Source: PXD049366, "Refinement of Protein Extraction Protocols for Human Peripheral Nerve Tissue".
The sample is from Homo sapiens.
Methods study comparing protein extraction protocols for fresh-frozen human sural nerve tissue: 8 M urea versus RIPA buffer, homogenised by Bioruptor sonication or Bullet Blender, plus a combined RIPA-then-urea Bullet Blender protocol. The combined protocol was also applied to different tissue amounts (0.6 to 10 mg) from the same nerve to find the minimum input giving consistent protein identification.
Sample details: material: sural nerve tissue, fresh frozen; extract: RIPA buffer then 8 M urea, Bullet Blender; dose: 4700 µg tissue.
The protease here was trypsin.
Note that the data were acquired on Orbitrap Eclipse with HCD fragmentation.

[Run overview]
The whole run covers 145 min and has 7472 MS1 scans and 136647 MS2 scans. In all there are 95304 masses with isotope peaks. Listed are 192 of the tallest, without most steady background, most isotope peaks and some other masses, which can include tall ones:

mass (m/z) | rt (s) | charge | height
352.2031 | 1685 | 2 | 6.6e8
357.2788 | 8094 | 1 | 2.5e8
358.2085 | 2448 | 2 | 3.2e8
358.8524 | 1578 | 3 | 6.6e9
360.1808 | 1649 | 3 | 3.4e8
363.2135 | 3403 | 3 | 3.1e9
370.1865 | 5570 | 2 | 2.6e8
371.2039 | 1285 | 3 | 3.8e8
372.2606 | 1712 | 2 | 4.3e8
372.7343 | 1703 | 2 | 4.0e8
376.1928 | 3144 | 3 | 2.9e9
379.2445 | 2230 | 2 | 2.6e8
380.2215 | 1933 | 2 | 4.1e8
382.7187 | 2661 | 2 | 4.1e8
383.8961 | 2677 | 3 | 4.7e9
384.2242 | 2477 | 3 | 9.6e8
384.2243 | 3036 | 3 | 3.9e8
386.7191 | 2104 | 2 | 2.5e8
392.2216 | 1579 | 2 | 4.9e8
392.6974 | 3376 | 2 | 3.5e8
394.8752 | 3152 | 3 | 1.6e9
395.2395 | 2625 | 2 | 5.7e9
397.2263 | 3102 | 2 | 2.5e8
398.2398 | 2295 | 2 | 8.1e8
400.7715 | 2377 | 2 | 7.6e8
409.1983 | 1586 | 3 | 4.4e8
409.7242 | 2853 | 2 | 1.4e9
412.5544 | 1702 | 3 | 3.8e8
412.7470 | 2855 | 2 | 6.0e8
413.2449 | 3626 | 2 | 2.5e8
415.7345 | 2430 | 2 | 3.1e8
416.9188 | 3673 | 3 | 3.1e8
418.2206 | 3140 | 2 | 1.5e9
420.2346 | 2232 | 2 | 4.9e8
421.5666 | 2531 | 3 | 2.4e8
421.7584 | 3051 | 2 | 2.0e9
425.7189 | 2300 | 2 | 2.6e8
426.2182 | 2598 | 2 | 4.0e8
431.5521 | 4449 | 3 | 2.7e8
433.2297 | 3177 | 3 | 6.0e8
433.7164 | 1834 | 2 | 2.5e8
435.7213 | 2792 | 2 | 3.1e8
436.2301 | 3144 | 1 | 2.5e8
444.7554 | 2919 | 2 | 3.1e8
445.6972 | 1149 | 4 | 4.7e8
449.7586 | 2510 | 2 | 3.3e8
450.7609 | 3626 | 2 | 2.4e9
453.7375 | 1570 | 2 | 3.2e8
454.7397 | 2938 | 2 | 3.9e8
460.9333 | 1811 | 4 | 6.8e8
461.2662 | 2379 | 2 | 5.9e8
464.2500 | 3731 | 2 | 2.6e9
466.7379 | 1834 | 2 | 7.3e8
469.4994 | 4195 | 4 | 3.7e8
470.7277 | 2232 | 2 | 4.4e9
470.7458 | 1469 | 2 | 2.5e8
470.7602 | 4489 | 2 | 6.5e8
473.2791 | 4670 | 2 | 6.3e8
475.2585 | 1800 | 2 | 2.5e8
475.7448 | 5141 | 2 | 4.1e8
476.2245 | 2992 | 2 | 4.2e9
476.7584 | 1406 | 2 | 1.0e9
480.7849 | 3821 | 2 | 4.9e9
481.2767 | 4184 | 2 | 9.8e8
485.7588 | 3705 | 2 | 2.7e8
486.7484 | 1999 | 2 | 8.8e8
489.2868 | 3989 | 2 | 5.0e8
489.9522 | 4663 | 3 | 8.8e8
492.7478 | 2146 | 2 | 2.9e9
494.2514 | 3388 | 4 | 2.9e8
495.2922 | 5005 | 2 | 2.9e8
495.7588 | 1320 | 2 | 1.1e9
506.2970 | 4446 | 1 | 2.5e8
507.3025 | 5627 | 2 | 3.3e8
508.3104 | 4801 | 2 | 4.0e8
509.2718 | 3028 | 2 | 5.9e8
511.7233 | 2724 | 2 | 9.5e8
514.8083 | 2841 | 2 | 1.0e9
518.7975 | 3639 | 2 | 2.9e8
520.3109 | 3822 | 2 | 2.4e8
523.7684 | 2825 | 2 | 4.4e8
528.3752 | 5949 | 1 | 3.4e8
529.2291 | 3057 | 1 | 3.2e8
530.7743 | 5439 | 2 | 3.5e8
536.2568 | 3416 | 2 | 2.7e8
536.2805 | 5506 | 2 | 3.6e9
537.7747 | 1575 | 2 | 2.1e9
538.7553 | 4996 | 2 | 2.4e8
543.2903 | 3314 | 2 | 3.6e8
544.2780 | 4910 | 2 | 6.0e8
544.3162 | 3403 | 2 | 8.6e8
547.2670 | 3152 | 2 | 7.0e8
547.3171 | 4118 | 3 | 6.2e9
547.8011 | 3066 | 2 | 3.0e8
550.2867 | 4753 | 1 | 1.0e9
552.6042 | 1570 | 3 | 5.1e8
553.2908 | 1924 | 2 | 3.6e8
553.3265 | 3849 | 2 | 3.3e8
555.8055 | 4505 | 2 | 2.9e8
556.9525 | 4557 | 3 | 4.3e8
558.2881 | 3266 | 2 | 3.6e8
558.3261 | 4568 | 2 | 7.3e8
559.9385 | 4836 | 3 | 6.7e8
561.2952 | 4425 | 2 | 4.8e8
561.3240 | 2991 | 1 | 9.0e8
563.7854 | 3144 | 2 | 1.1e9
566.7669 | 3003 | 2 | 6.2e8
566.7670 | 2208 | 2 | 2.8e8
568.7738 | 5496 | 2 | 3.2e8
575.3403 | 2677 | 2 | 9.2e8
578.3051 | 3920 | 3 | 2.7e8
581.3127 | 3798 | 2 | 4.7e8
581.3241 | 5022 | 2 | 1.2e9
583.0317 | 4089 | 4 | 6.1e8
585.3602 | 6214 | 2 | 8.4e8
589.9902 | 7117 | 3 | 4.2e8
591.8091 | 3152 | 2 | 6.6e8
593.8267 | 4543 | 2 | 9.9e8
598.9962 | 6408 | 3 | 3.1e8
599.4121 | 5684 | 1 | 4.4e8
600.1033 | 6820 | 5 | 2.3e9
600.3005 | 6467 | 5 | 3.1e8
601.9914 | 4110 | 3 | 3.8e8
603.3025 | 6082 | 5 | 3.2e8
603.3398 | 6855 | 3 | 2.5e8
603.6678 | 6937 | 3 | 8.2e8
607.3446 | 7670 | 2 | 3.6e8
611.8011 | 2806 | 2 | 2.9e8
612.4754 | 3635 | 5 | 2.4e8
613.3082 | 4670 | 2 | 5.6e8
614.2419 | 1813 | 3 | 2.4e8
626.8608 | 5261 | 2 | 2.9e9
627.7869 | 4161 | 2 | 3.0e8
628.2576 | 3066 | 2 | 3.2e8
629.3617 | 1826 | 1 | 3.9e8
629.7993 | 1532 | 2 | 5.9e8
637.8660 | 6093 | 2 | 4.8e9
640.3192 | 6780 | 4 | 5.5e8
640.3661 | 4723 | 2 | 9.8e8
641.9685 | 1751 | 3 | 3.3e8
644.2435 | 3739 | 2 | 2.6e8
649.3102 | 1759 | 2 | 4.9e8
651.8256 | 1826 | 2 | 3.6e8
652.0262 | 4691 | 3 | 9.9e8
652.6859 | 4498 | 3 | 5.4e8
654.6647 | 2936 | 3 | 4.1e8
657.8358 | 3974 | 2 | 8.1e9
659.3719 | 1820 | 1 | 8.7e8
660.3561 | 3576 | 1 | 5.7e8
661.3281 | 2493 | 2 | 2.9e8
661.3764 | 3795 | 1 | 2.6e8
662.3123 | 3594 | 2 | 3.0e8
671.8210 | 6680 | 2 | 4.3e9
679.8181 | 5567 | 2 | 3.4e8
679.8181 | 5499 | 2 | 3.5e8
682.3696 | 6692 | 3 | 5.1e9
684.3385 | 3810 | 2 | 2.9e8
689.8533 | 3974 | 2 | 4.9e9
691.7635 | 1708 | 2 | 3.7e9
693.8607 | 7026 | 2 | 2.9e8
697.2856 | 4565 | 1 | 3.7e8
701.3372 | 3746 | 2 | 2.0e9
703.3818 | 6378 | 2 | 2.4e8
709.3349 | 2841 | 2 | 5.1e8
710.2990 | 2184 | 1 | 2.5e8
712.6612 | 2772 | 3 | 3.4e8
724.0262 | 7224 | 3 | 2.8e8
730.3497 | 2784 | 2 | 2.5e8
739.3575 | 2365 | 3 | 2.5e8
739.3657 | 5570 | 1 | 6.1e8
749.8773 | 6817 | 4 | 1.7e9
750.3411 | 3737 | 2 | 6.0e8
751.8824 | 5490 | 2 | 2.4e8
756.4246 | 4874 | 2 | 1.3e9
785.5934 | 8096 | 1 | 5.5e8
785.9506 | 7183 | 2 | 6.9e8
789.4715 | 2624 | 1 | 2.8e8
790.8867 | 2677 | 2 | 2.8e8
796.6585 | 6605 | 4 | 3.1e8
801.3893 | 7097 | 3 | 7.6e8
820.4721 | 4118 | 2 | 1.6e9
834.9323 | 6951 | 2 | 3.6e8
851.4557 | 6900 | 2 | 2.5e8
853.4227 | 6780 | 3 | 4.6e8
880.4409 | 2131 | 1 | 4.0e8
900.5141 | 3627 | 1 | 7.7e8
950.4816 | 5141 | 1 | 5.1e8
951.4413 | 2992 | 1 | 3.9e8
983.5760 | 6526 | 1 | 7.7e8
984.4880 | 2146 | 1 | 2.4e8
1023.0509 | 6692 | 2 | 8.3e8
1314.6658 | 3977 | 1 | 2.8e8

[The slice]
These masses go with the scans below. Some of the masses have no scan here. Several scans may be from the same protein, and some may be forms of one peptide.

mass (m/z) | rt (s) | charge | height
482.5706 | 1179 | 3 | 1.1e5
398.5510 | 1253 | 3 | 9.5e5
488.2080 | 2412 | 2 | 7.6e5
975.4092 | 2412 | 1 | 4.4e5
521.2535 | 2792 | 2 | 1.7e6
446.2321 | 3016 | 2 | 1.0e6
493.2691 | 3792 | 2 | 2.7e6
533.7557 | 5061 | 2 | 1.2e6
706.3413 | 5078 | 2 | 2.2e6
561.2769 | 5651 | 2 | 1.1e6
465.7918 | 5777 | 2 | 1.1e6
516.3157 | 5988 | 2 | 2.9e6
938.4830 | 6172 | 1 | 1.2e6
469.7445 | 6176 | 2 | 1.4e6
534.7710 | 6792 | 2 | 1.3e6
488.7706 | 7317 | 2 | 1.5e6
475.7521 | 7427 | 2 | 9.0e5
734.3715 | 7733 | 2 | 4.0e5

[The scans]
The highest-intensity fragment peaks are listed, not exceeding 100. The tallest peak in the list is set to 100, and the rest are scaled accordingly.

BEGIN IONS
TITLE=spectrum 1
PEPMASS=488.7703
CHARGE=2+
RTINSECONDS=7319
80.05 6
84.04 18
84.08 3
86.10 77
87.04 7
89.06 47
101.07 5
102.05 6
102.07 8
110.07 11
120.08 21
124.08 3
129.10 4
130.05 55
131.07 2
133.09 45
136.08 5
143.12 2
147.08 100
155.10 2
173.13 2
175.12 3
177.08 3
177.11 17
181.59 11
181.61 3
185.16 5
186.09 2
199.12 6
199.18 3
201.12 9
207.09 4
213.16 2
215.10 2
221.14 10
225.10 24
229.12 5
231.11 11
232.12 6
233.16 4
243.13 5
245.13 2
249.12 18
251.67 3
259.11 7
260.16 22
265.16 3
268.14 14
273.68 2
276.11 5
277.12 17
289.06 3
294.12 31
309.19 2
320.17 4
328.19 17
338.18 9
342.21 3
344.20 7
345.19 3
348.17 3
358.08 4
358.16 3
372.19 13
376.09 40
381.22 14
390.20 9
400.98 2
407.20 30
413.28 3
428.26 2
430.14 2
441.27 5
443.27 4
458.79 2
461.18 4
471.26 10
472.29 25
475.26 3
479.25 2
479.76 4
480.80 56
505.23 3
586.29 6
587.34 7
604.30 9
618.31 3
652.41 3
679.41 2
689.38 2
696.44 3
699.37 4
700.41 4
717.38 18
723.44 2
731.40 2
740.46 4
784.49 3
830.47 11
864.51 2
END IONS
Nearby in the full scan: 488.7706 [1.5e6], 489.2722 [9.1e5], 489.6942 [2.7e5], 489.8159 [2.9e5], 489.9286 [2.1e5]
Candidate: EFIVDILQ (very likely)
Protein: Matrilin-2 (MATN2, O00339)
Interpreted peaks: 147.08 -> y1, 260.16 -> y2, 587.34 -> y5, 277.12 -> b2, 390.20 -> b3, 604.30 -> b5, 717.38 -> b6, 830.47 -> b7, 130.05 -> y1-17, 243.13 -> y2-17, 259.11 -> b2-18, 372.19 -> b3-18, 471.26 -> b4-18, 586.29 -> b5-18, 699.37 -> b6-18, 102.05 -> a1, 249.12 -> a2, 689.38 -> a6, 328.19 -> internal-IVD, 441.27 -> internal-IVDI, 475.26 -> internal-FIVD, 84.04 -> immonium E-18, 86.10 -> immonium L/I, 101.07 -> immonium Q, 120.08 -> immonium F

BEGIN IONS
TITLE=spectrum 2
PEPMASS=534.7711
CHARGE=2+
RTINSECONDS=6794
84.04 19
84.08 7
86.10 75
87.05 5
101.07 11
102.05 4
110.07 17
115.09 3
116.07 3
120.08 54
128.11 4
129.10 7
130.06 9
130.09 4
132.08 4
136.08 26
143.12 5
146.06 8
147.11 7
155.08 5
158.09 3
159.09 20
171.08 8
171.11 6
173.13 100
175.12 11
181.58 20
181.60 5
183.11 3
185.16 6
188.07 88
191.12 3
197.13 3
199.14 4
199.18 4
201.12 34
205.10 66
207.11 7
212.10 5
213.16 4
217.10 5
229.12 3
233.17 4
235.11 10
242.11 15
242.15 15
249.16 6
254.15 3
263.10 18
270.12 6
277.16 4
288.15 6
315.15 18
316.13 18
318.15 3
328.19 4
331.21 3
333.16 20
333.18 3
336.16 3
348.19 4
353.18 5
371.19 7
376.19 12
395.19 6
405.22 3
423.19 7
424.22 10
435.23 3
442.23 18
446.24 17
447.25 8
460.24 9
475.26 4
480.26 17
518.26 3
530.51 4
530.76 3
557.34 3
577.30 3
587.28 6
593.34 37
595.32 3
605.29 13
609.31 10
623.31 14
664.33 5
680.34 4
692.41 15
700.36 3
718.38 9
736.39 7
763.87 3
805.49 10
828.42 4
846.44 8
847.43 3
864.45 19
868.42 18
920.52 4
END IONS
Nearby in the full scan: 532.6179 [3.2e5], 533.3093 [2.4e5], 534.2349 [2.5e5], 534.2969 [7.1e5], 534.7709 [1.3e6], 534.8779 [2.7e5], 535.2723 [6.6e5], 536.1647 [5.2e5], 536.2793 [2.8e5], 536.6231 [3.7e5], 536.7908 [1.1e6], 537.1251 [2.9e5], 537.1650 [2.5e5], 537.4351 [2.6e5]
Candidate: SISTAYLQW (near certain)
Protein: Immunoglobulin heavy variable 5-51 (IGHV5-51, A0A0C4DH38) (or a close relative)
Interpreted peaks: 205.10 -> y1, 333.16 -> y2, 446.24 -> y3, 609.31 -> y4, 680.34 -> y5, 868.42 -> y7, 201.12 -> b2, 288.15 -> b3, 460.24 -> b5, 623.31 -> b6, 736.39 -> b7, 864.45 -> b8, 315.15 -> y2-18, 316.13 -> y2-17, 183.11 -> b2-18, 371.19 -> b4-18, 442.23 -> b5-18, 605.29 -> b6-18, 718.38 -> b7-18, 846.44 -> b8-18, 847.43 -> b8-17, 173.13 -> a2, 207.11 -> internal-AY-28, 235.11 -> internal-AY, 242.15 -> internal-LQ, 249.16 -> internal-YL-28, 277.16 -> internal-YL, 318.15 -> internal-TAY-18, 336.16 -> internal-TAY, 348.19 -> internal-AYL, 423.19 -> internal-STAY, 84.04 -> immonium Q-17, 86.10 -> immonium L/I, 101.07 -> immonium Q, 136.08 -> immonium Y, 159.09 -> immonium W

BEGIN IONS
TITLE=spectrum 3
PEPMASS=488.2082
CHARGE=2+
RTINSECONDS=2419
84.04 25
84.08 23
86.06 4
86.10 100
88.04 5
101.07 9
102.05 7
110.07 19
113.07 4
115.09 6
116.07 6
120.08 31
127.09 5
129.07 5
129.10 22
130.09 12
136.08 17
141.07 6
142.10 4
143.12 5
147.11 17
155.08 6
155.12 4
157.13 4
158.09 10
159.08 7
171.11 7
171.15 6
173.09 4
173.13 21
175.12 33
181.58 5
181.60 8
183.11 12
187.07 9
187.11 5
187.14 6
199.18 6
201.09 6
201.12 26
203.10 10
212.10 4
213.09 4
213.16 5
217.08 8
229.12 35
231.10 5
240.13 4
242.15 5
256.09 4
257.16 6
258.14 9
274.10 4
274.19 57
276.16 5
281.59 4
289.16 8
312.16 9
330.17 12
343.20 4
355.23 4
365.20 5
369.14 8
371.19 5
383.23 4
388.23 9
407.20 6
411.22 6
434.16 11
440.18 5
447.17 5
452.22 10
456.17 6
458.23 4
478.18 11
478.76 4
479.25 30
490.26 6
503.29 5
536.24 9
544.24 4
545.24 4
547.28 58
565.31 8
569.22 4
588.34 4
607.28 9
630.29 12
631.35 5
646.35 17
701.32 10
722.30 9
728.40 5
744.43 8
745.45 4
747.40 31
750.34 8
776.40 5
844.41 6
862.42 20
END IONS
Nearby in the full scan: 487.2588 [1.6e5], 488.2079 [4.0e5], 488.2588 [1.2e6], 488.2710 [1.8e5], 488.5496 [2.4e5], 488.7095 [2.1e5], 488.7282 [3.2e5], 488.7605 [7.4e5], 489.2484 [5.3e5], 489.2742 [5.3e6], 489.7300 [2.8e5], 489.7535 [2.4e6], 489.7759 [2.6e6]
Candidate: (-17.03)-QAADAEMEK (very likely)
Protein: Plectin (PLEC, Q15149)
Interpreted peaks: 147.11 -> y1, 276.16 -> y2, 407.20 -> y3, 536.24 -> y4, 607.28 -> y5, 722.30 -> y6, 369.14 -> b4, 440.18 -> b5, 569.22 -> b6, 129.10 -> y1-18, 130.09 -> y1-17, 258.14 -> y2-18, 84.04 -> a1, 155.08 -> a2, 84.08 -> immonium K-17, 88.04 -> immonium D, 101.07 -> immonium Q, 102.05 -> immonium E
Probably mixed in: IDTVGTDVR, 2+, precursor 488.26. Ions: 175.12 -> y1, 229.12 -> b2, 274.19 -> y2, 330.17 -> b3, 490.26 -> y4, 547.28 -> y5, 646.35 -> y6, 747.40 -> y7, 862.42 -> y8

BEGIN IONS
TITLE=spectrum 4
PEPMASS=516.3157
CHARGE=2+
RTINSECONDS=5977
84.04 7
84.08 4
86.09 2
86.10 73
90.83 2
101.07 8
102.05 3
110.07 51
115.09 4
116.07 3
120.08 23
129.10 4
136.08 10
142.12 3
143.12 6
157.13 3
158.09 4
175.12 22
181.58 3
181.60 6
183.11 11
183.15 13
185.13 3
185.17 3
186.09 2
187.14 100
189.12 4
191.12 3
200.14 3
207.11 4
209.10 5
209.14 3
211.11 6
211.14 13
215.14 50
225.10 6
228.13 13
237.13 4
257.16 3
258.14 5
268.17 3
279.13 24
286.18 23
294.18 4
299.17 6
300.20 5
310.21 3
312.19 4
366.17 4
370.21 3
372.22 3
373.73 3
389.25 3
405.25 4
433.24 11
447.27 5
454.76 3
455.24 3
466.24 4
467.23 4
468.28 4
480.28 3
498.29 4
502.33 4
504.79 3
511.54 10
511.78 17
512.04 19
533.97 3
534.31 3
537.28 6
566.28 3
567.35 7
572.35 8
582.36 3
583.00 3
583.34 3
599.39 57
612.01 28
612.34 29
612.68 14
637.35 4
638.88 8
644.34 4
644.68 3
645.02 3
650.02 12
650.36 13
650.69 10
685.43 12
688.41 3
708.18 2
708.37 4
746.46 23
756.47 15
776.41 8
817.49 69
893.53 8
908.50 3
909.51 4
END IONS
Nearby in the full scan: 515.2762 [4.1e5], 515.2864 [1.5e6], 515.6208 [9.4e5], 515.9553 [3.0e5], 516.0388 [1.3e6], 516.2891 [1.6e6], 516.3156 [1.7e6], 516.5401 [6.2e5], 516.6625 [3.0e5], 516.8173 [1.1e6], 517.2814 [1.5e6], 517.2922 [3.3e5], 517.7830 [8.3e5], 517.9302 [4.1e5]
Candidate: TLAFPLTIR (near certain)
Protein: Endothelial protein C receptor (PROCR, Q9UNN8)
Interpreted peaks: 175.12 -> y1, 389.25 -> y3, 502.33 -> y4, 599.39 -> y5, 300.20 -> y5^2, 746.46 -> y6, 373.73 -> y6^2, 817.49 -> y7, 215.14 -> b2, 286.18 -> b3, 433.24 -> b4, 158.09 -> y1-17, 372.22 -> y3-17, 582.36 -> y5-17, 268.17 -> b3-18, 187.14 -> a2, 405.25 -> a4, 157.13 -> internal-LA-28, 183.15 -> internal-PL-28, 185.13 -> internal-LA, 211.14 -> internal-PL, 294.18 -> internal-PLT-18, 312.19 -> internal-PLT, 86.10 -> immonium L/I, 120.08 -> immonium F

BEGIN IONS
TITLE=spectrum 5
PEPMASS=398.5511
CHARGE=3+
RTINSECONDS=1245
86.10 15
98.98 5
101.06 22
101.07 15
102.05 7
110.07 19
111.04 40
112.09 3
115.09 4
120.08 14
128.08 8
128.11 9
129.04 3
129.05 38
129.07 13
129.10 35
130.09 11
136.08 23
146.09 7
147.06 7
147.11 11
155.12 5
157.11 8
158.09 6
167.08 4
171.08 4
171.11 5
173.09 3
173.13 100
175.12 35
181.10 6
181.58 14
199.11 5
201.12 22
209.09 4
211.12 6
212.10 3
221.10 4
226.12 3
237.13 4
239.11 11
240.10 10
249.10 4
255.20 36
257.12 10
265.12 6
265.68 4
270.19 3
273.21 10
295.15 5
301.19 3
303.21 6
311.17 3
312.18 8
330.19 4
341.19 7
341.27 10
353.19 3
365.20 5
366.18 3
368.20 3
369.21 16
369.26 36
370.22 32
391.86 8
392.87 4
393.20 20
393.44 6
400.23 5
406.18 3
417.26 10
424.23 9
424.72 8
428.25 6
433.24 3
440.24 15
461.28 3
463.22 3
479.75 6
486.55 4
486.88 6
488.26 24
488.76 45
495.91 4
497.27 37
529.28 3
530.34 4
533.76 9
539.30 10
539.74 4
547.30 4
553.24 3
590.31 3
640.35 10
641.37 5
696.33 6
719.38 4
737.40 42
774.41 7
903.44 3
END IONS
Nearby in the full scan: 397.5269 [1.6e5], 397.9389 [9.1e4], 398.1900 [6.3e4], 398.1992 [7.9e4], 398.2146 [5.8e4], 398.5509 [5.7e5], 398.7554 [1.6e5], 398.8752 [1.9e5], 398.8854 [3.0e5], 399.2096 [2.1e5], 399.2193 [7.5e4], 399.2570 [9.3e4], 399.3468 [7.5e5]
Candidate: TVQQPTVQHR (near certain)
Protein: a variant or close relative of Matrilin-2 (MATN2, O00339)
Interpreted peaks: 175.12 -> y1, 312.18 -> y2, 440.24 -> y3, 539.30 -> y4, 640.35 -> y5, 737.40 -> y6, 369.21 -> y6^2, 497.27 -> y8^2, 201.12 -> b2, 157.11 -> y1-18, 158.09 -> y1-17, 295.15 -> y2-17, 424.23 -> y7-18^2, 424.72 -> y7-17^2, 488.26 -> y8-18^2, 488.76 -> y8-17^2, 311.17 -> b3-18, 173.13 -> a2, 301.19 -> a3, 392.87 -> precursor-17^3, 101.07 -> immonium Q, 110.07 -> immonium H, 112.09 -> immonium R-17

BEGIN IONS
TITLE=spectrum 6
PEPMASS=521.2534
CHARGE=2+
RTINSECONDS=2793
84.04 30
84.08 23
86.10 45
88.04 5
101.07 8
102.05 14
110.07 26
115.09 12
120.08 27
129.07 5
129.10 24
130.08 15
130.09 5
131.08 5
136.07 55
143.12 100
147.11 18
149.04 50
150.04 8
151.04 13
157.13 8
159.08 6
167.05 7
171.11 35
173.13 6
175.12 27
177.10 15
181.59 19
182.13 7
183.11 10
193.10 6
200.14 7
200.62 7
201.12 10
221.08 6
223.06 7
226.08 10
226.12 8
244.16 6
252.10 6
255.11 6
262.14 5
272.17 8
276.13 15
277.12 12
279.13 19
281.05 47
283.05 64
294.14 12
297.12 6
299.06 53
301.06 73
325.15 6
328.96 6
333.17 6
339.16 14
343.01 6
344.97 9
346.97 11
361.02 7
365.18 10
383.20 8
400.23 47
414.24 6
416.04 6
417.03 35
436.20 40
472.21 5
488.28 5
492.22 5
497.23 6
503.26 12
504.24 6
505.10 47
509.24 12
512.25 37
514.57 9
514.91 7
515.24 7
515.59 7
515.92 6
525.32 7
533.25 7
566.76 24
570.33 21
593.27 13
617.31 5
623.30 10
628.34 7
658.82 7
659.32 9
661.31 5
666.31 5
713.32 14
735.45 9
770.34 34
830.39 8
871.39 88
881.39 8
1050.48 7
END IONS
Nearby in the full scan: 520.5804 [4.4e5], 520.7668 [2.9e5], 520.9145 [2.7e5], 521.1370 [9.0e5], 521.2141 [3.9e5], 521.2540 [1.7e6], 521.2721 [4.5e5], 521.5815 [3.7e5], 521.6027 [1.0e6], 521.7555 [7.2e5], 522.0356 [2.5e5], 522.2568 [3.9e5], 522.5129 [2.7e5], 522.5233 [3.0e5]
Candidate: AVTGYRDPY (very likely)
Protein: Plectin (PLEC, Q15149)
Interpreted peaks: 279.13 -> y2, 713.32 -> y5, 770.34 -> y6, 871.39 -> y7, 436.20 -> y7^2, 171.11 -> b2, 143.12 -> a2, 244.16 -> a3, 512.25 -> precursor-18^2, 492.22 -> internal-GYRD, 88.04 -> immonium D, 136.07 -> immonium Y

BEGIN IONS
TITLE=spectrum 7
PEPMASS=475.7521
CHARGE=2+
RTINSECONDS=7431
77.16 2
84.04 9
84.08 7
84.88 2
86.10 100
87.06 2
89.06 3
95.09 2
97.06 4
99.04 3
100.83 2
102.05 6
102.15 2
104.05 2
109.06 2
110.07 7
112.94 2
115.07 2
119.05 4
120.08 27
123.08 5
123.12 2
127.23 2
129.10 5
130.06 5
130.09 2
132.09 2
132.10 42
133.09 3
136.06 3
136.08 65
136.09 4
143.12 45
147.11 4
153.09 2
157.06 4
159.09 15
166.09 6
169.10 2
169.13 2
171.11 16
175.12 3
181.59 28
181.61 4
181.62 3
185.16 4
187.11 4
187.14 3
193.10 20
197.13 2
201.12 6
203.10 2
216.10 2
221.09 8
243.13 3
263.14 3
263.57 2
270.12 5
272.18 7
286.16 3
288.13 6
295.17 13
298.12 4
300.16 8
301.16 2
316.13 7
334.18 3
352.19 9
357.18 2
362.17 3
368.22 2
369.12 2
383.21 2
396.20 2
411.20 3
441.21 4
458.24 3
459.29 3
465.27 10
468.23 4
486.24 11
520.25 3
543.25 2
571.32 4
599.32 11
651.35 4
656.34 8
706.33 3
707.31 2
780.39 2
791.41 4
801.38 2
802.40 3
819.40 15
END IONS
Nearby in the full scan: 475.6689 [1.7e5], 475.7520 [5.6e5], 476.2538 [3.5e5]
Candidate: GLEWIGYI (near certain)
Protein: Immunoglobulin heavy variable 4-59 (IGHV4-59, P01825) (or a close relative)
Interpreted peaks: 132.10 -> y1, 295.17 -> y2, 352.19 -> y3, 465.27 -> y4, 651.35 -> y5, 780.39 -> y6, 171.11 -> b2, 300.16 -> b3, 486.24 -> b4, 599.32 -> b5, 656.34 -> b6, 819.40 -> b7, 334.18 -> y3-18, 468.23 -> b4-18, 143.12 -> a2, 571.32 -> a5, 791.41 -> a7, 193.10 -> internal-GY-28, 221.09 -> internal-GY, 243.13 -> internal-LE, 288.13 -> internal-EW-28, 298.12 -> internal-EW-18, 316.13 -> internal-EW, 84.04 -> immonium E-18, 86.10 -> immonium L/I, 102.05 -> immonium E, 136.08 -> immonium Y, 159.09 -> immonium W

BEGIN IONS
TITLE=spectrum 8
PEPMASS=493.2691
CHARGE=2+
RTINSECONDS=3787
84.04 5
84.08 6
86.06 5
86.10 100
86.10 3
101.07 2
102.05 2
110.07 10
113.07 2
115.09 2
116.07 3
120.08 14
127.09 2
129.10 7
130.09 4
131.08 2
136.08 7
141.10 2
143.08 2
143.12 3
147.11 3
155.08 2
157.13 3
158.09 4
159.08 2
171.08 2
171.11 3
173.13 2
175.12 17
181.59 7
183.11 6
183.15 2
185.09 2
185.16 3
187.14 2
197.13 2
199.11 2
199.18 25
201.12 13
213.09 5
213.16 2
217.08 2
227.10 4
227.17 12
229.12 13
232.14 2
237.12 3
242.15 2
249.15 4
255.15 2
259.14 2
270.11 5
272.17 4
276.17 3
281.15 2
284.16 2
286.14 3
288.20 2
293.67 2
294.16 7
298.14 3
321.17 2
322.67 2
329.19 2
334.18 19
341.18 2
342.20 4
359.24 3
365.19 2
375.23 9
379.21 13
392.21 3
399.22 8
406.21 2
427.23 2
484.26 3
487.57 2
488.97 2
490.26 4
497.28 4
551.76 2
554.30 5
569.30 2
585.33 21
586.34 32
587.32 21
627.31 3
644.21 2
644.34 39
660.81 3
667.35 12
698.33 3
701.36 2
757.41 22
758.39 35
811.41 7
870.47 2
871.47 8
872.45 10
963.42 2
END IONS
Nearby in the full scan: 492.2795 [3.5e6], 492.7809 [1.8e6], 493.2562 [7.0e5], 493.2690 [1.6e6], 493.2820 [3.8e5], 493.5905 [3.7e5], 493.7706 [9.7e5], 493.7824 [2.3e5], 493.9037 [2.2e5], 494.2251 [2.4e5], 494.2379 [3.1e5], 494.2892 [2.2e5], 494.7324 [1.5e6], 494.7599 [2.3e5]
Candidate: LDIGPDVTR (near certain)
Protein: Matrilin-2 (MATN2, O00339)
Interpreted peaks: 175.12 -> y1, 276.17 -> y2, 375.23 -> y3, 490.26 -> y4, 587.32 -> y5, 294.16 -> y5^2, 644.34 -> y6, 322.67 -> y6^2, 379.21 -> y7^2, 872.45 -> y8, 229.12 -> b2, 342.20 -> b3, 399.22 -> b4, 811.41 -> b8, 158.09 -> y1-17, 259.14 -> y2-17, 237.12 -> y4-17^2, 569.30 -> y5-18, 627.31 -> y6-17, 201.12 -> a2, 484.26 -> precursor-18^2, 127.09 -> internal-GP-28, 143.12 -> internal-IG-28, 155.08 -> internal-GP, 171.11 -> internal-IG, 185.09 -> internal-PD-28, 213.09 -> internal-PD, 270.11 -> internal-GPD, 286.14 -> internal-DIG, 86.10 -> immonium L/I

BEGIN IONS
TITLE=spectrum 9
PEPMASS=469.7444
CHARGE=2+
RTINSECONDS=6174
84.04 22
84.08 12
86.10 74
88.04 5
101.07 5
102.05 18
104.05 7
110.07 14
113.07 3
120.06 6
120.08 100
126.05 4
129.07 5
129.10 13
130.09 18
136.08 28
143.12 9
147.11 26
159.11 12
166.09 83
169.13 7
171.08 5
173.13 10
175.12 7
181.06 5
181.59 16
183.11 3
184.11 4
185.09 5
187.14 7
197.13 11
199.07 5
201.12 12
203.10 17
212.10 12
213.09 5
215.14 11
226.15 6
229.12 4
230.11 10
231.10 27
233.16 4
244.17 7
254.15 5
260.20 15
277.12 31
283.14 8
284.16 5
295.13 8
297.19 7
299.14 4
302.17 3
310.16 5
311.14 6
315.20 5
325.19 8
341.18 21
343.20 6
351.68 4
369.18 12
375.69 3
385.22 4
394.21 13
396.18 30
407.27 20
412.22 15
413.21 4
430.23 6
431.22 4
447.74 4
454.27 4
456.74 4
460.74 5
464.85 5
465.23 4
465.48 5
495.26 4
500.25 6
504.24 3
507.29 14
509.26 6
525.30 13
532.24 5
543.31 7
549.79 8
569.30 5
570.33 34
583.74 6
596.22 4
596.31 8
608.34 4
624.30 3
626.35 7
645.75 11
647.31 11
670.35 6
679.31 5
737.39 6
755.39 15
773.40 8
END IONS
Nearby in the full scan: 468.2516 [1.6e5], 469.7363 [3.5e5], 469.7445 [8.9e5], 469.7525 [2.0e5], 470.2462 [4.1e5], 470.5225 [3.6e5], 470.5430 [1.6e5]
Candidate: AGTLSITEF (near certain)
Protein: Plectin (PLEC, Q15149)
Interpreted peaks: 166.09 -> y1, 295.13 -> y2, 396.18 -> y3, 509.26 -> y4, 129.07 -> b2, 230.11 -> b3, 343.20 -> b4, 430.23 -> b5, 543.31 -> b6, 773.40 -> b8, 277.12 -> y2-18, 212.10 -> b3-18, 325.19 -> b4-18, 412.22 -> b5-18, 525.30 -> b6-18, 626.35 -> b7-18, 755.39 -> b8-18, 101.07 -> a2, 315.20 -> a4, 460.74 -> precursor-18^2, 284.16 -> internal-TLS-18, 302.17 -> internal-TLS, 84.04 -> immonium E-18, 86.10 -> immonium L/I, 102.05 -> immonium E, 120.08 -> immonium F

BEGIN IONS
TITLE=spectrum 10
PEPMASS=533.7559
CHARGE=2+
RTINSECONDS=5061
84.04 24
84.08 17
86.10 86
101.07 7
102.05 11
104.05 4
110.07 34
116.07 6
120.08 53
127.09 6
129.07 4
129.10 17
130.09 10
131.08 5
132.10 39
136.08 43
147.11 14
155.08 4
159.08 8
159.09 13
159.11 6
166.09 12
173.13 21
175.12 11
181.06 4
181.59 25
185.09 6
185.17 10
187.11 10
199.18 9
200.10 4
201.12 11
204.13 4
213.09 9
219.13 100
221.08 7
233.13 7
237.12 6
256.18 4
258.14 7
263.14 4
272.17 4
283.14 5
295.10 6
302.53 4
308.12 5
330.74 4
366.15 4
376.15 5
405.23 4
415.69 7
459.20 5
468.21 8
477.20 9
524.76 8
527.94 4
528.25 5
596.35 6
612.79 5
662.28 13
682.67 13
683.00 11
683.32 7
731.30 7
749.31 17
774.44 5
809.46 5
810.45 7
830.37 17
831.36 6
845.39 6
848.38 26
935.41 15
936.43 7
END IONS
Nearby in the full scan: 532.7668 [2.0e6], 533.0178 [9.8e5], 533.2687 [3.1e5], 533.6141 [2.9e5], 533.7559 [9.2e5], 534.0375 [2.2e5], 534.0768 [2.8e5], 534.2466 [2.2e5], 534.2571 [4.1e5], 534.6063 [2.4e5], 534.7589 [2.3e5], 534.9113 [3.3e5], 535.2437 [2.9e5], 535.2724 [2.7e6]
Candidate: DPYTGQSVSL (near certain)
Protein: Plectin (PLEC, Q15149)
Interpreted peaks: 132.10 -> y1, 219.13 -> y2, 405.23 -> y4, 213.09 -> b2, 376.15 -> b3, 477.20 -> b4, 662.28 -> b6, 749.31 -> b7, 848.38 -> b8, 935.41 -> b9, 201.12 -> y2-18, 731.30 -> b7-18, 830.37 -> b8-18, 831.36 -> b8-17, 185.09 -> a2, 131.08 -> internal-TG-28, 159.08 -> internal-TG, 159.11 -> internal-SV-28, 187.11 -> internal-SV, 84.04 -> immonium Q-17, 86.10 -> immonium L/I, 101.07 -> immonium Q, 136.08 -> immonium Y

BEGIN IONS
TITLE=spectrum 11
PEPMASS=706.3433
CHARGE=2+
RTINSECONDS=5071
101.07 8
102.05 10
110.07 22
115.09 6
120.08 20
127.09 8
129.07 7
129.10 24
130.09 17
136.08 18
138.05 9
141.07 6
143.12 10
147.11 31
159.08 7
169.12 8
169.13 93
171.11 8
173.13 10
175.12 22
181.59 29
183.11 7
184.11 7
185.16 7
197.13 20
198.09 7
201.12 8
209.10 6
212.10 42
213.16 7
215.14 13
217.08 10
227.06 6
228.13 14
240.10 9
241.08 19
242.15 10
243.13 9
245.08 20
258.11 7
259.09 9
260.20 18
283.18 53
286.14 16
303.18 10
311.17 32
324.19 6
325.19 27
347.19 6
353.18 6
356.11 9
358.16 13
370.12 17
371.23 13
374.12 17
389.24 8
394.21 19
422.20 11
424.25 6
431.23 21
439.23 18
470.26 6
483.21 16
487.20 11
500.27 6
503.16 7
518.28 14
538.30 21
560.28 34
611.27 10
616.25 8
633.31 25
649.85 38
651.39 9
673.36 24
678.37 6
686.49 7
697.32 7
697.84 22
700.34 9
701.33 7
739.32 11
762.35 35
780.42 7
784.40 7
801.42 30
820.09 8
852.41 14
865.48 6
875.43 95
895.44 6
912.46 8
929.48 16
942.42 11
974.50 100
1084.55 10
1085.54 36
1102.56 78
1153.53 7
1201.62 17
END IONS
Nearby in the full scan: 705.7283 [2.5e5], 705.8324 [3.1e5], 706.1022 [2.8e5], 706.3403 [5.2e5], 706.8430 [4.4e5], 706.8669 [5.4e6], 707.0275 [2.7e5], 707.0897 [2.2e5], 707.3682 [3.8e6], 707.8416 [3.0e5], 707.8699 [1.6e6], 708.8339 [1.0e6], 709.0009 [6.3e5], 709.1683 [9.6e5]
Candidate: (-17.03)-QEELQQLEQQR (near certain)
Protein: Plectin (PLEC, Q15149)
Interpreted peaks: 175.12 -> y1, 303.18 -> y2, 431.23 -> y3, 560.28 -> y4, 673.36 -> y5, 801.42 -> y6, 929.48 -> y7, 241.08 -> b2, 370.12 -> b3, 483.21 -> b4, 611.27 -> b5, 739.32 -> b6, 852.41 -> b7, 784.40 -> y6-17, 101.07 -> immonium Q, 102.05 -> immonium E
Probably mixed in: GGPVQVLEDEELK, 2+, precursor 706.87. Ions: 147.11 -> y1, 212.10 -> b3, 260.20 -> y2, 311.17 -> b4, 389.24 -> y3, 439.23 -> b5, 518.28 -> y4, 538.30 -> b6, 633.31 -> y5, 762.35 -> y6, 780.42 -> b8, 875.43 -> y7, 895.44 -> b9, 974.50 -> y8, 1102.56 -> y9, 1201.62 -> y10

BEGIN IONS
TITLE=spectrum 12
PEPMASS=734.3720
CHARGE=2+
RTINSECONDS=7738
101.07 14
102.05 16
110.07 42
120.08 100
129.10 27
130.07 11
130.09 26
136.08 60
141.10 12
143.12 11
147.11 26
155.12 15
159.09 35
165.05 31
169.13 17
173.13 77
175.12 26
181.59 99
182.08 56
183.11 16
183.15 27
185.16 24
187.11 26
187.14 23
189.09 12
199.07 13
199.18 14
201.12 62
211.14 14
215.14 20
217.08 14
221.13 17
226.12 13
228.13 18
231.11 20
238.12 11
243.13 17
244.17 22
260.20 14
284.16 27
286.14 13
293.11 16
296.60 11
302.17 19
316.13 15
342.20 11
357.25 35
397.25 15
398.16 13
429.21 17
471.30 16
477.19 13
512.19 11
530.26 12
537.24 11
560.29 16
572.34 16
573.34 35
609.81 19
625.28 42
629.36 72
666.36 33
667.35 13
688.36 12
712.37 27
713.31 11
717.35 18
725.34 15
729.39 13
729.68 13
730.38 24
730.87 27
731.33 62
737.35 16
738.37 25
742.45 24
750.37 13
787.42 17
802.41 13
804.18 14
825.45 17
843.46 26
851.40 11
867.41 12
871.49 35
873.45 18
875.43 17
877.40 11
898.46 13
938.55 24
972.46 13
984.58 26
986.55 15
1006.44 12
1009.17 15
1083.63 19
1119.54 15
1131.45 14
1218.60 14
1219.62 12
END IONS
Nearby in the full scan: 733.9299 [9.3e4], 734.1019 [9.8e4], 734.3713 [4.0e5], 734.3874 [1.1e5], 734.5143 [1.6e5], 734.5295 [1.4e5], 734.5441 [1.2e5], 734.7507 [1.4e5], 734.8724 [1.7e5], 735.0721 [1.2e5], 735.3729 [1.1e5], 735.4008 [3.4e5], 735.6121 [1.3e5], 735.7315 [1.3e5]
Candidate: TVTIWEIINSEY (near certain)
Protein: Plectin (PLEC, Q15149)
Interpreted peaks: 182.08 -> y1, 398.16 -> y3, 512.19 -> y4, 625.28 -> y5, 738.37 -> y6, 867.41 -> y7, 201.12 -> b2, 302.17 -> b3, 730.38 -> b6, 843.46 -> b7, 293.11 -> y2-18, 183.11 -> b2-18, 284.16 -> b3-18, 397.25 -> b4-18, 712.37 -> b6-18, 825.45 -> b7-18, 938.55 -> b8-18, 173.13 -> a2, 429.21 -> internal-IWE, 102.05 -> immonium E, 136.08 -> immonium Y, 159.09 -> immonium W

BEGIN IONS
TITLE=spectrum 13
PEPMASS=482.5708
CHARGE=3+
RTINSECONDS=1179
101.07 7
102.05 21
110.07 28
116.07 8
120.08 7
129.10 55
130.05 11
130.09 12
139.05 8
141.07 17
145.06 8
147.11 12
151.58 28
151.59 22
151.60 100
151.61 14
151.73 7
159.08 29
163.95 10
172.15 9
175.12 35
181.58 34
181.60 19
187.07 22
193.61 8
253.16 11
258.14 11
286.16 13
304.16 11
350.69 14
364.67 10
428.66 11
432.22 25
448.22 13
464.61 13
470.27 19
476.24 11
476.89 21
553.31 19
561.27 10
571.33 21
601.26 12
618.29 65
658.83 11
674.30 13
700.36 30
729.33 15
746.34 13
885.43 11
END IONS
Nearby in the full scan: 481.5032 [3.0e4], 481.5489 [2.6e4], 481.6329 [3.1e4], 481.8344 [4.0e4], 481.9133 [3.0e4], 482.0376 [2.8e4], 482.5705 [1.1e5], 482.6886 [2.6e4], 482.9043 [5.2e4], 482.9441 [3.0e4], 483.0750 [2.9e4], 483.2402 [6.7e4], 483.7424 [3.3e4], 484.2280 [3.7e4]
Candidate: LRAETEQGEQQ(+0.98)R (very likely)
Protein: Plectin (PLEC, Q15149)
Interpreted peaks: 175.12 -> y1, 304.16 -> y2, 432.22 -> y3, 561.27 -> y4, 618.29 -> y5, 746.34 -> y6, 470.27 -> b4, 571.33 -> b5, 286.16 -> b5^2, 700.36 -> b6, 350.69 -> b6^2, 885.43 -> b8, 601.26 -> y5-17, 729.33 -> y6-17, 364.67 -> y6-18^2, 253.16 -> b2-17, 553.31 -> b5-18, 101.07 -> immonium Q, 102.05 -> immonium E

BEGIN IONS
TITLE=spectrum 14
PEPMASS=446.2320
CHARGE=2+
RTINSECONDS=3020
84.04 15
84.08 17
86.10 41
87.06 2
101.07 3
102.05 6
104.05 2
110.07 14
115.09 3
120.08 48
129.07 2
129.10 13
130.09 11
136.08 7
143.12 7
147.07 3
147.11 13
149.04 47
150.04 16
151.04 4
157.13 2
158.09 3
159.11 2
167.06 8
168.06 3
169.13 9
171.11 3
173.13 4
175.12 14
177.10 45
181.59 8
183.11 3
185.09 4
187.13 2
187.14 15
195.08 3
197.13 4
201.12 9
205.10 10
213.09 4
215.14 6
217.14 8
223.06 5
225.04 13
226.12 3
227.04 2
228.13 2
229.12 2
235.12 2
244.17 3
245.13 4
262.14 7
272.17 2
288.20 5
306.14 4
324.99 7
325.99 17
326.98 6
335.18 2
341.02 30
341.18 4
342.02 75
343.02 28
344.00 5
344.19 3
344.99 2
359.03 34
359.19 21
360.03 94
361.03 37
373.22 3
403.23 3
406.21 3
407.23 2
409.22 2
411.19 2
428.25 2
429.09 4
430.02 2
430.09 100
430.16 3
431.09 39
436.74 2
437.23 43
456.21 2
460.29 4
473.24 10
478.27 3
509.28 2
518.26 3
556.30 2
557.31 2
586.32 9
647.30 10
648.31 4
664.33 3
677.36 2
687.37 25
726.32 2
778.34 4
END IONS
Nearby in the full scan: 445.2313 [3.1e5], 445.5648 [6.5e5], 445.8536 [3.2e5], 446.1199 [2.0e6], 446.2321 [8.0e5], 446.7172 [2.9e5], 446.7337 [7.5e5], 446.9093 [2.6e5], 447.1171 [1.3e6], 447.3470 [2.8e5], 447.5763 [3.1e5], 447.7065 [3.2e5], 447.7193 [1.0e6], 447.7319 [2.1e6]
Candidate: GFTLNPDK (near certain)
Protein: Matrilin-2 (MATN2, O00339)
Interpreted peaks: 147.11 -> y1, 262.14 -> y2, 359.19 -> y3, 473.24 -> y4, 586.32 -> y5, 687.37 -> y6, 344.19 -> y6^2, 205.10 -> b2, 306.14 -> b3, 129.10 -> y1-18, 130.09 -> y1-17, 341.18 -> y3-18, 456.21 -> y4-17, 335.18 -> y6-18^2, 177.10 -> a2, 437.23 -> precursor-18^2, 84.08 -> immonium K-17, 86.10 -> immonium L/I, 87.06 -> immonium N, 120.08 -> immonium F

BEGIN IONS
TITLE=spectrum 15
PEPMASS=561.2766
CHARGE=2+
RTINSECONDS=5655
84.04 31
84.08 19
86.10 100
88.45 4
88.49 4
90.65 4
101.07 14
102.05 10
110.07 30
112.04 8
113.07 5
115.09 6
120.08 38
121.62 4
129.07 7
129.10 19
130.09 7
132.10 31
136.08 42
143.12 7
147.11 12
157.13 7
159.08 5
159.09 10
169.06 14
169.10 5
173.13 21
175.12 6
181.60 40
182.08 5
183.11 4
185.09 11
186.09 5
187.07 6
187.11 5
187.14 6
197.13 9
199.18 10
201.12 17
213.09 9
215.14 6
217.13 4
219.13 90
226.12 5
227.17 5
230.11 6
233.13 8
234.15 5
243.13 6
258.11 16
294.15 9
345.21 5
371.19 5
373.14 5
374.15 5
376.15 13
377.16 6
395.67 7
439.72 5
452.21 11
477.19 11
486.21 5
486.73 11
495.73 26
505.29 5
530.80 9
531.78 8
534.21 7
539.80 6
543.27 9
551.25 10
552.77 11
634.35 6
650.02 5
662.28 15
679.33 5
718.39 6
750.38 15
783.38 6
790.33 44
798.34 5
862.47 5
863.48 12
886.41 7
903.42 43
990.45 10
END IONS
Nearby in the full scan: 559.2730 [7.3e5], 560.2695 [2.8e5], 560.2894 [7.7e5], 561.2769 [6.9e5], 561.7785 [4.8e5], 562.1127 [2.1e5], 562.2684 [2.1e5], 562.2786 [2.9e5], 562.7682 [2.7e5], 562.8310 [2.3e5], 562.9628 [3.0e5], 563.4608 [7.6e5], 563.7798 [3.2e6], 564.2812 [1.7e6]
Candidate: DPYTGQQISL (near certain)
Protein: Plectin (PLEC, Q15149) (or a close relative)
Interpreted peaks: 132.10 -> y1, 219.13 -> y2, 213.09 -> b2, 376.15 -> b3, 477.19 -> b4, 534.21 -> b5, 662.28 -> b6, 790.33 -> b7, 903.42 -> b8, 990.45 -> b9, 201.12 -> y2-18, 185.09 -> a2, 159.08 -> internal-TG, 186.09 -> internal-GQ, 84.04 -> immonium Q-17, 86.10 -> immonium L/I, 101.07 -> immonium Q, 136.08 -> immonium Y

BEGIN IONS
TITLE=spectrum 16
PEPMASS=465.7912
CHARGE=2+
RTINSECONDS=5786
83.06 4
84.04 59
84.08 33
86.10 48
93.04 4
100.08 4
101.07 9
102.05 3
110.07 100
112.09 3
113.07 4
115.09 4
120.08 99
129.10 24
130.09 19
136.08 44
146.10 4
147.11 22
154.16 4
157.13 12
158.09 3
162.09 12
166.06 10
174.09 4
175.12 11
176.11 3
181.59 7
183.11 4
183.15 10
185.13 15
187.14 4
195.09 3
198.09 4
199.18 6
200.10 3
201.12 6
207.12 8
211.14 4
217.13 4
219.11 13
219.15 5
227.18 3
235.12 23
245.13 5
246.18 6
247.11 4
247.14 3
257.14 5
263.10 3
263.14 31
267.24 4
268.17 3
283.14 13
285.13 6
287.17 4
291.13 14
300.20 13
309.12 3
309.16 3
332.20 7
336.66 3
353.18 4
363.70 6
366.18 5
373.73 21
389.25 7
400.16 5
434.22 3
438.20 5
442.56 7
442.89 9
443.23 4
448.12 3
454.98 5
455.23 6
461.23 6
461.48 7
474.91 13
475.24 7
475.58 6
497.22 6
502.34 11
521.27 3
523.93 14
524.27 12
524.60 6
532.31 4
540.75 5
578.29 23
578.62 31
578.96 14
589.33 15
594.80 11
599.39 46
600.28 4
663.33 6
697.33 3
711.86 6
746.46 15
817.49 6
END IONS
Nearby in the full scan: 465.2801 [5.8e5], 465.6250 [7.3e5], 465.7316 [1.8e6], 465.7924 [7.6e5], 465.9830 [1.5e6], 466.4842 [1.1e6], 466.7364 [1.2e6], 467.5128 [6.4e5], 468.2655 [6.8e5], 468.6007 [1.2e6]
Against scan 4, this peptide measures about 101.05 Da lighter. Shared peaks include scan 4's y1, y3, y4, y5, y5^2, y6, y6^2 and y7. Shifted by that mass: that scan's b3 to 185.13 (b2 here), b4 to 332.20 (b3 here).
Candidate: LAFPLTIR (near certain)
Protein: Endothelial protein C receptor (PROCR, Q9UNN8)
Interpreted peaks: 175.12 -> y1, 389.25 -> y3, 502.34 -> y4, 599.39 -> y5, 300.20 -> y5^2, 746.46 -> y6, 373.73 -> y6^2, 817.49 -> y7, 185.13 -> b2, 332.20 -> b3, 158.09 -> y1-17, 157.13 -> a2, 86.10 -> immonium L/I, 112.09 -> immonium R-17, 120.08 -> immonium F

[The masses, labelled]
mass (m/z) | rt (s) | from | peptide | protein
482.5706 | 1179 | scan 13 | LRAETEQGEQQ(+0.98)R | PLEC
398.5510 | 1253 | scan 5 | TVQQPTVQHR | a variant or close relative of MATN2
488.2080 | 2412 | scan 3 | (-17.03)-QAADAEMEK | PLEC
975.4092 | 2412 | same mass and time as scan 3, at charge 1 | (-17.03)-QAADAEMEK | PLEC
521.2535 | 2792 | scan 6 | AVTGYRDPY | PLEC
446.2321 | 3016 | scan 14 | GFTLNPDK | MATN2
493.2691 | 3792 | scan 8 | LDIGPDVTR | MATN2
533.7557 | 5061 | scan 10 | DPYTGQSVSL | PLEC
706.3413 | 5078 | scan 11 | (-17.03)-QEELQQLEQQR | PLEC
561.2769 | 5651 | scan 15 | DPYTGQQISL | PLEC (or a close relative)
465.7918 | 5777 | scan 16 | LAFPLTIR | PROCR
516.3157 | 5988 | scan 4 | TLAFPLTIR | PROCR
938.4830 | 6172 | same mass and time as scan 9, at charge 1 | AGTLSITEF | PLEC
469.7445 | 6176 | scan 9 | AGTLSITEF | PLEC
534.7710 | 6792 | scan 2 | SISTAYLQW | IGHV5-51 (or a close relative)
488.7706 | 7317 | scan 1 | EFIVDILQ | MATN2
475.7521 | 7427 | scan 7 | GLEWIGYI | IGHV4-59 (or a close relative)
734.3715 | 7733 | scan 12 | TVTIWEIINSEY | PLEC

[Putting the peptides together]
- Scans 1, 5, 8 and 14: 4 peptides of Matrilin-2 (MATN2, O00339) or of its close relatives.
- Scans 3, 6, 9, 10, 11, 12, 13 and 15: 8 peptides of Plectin (PLEC, Q15149). These scans cover residues 1855-1866, 2298-2306, 2707-2717, 2916-2925, 3058-3069, 3238-3253 and 4361-4369 of its 4684 residues. 1 of the peptides could also come from a close relative.
- Scans 4 and 16: 2 peptides of Endothelial protein C receptor (PROCR, Q9UNN8). These scans cover residues 105-113 of its 238 residues.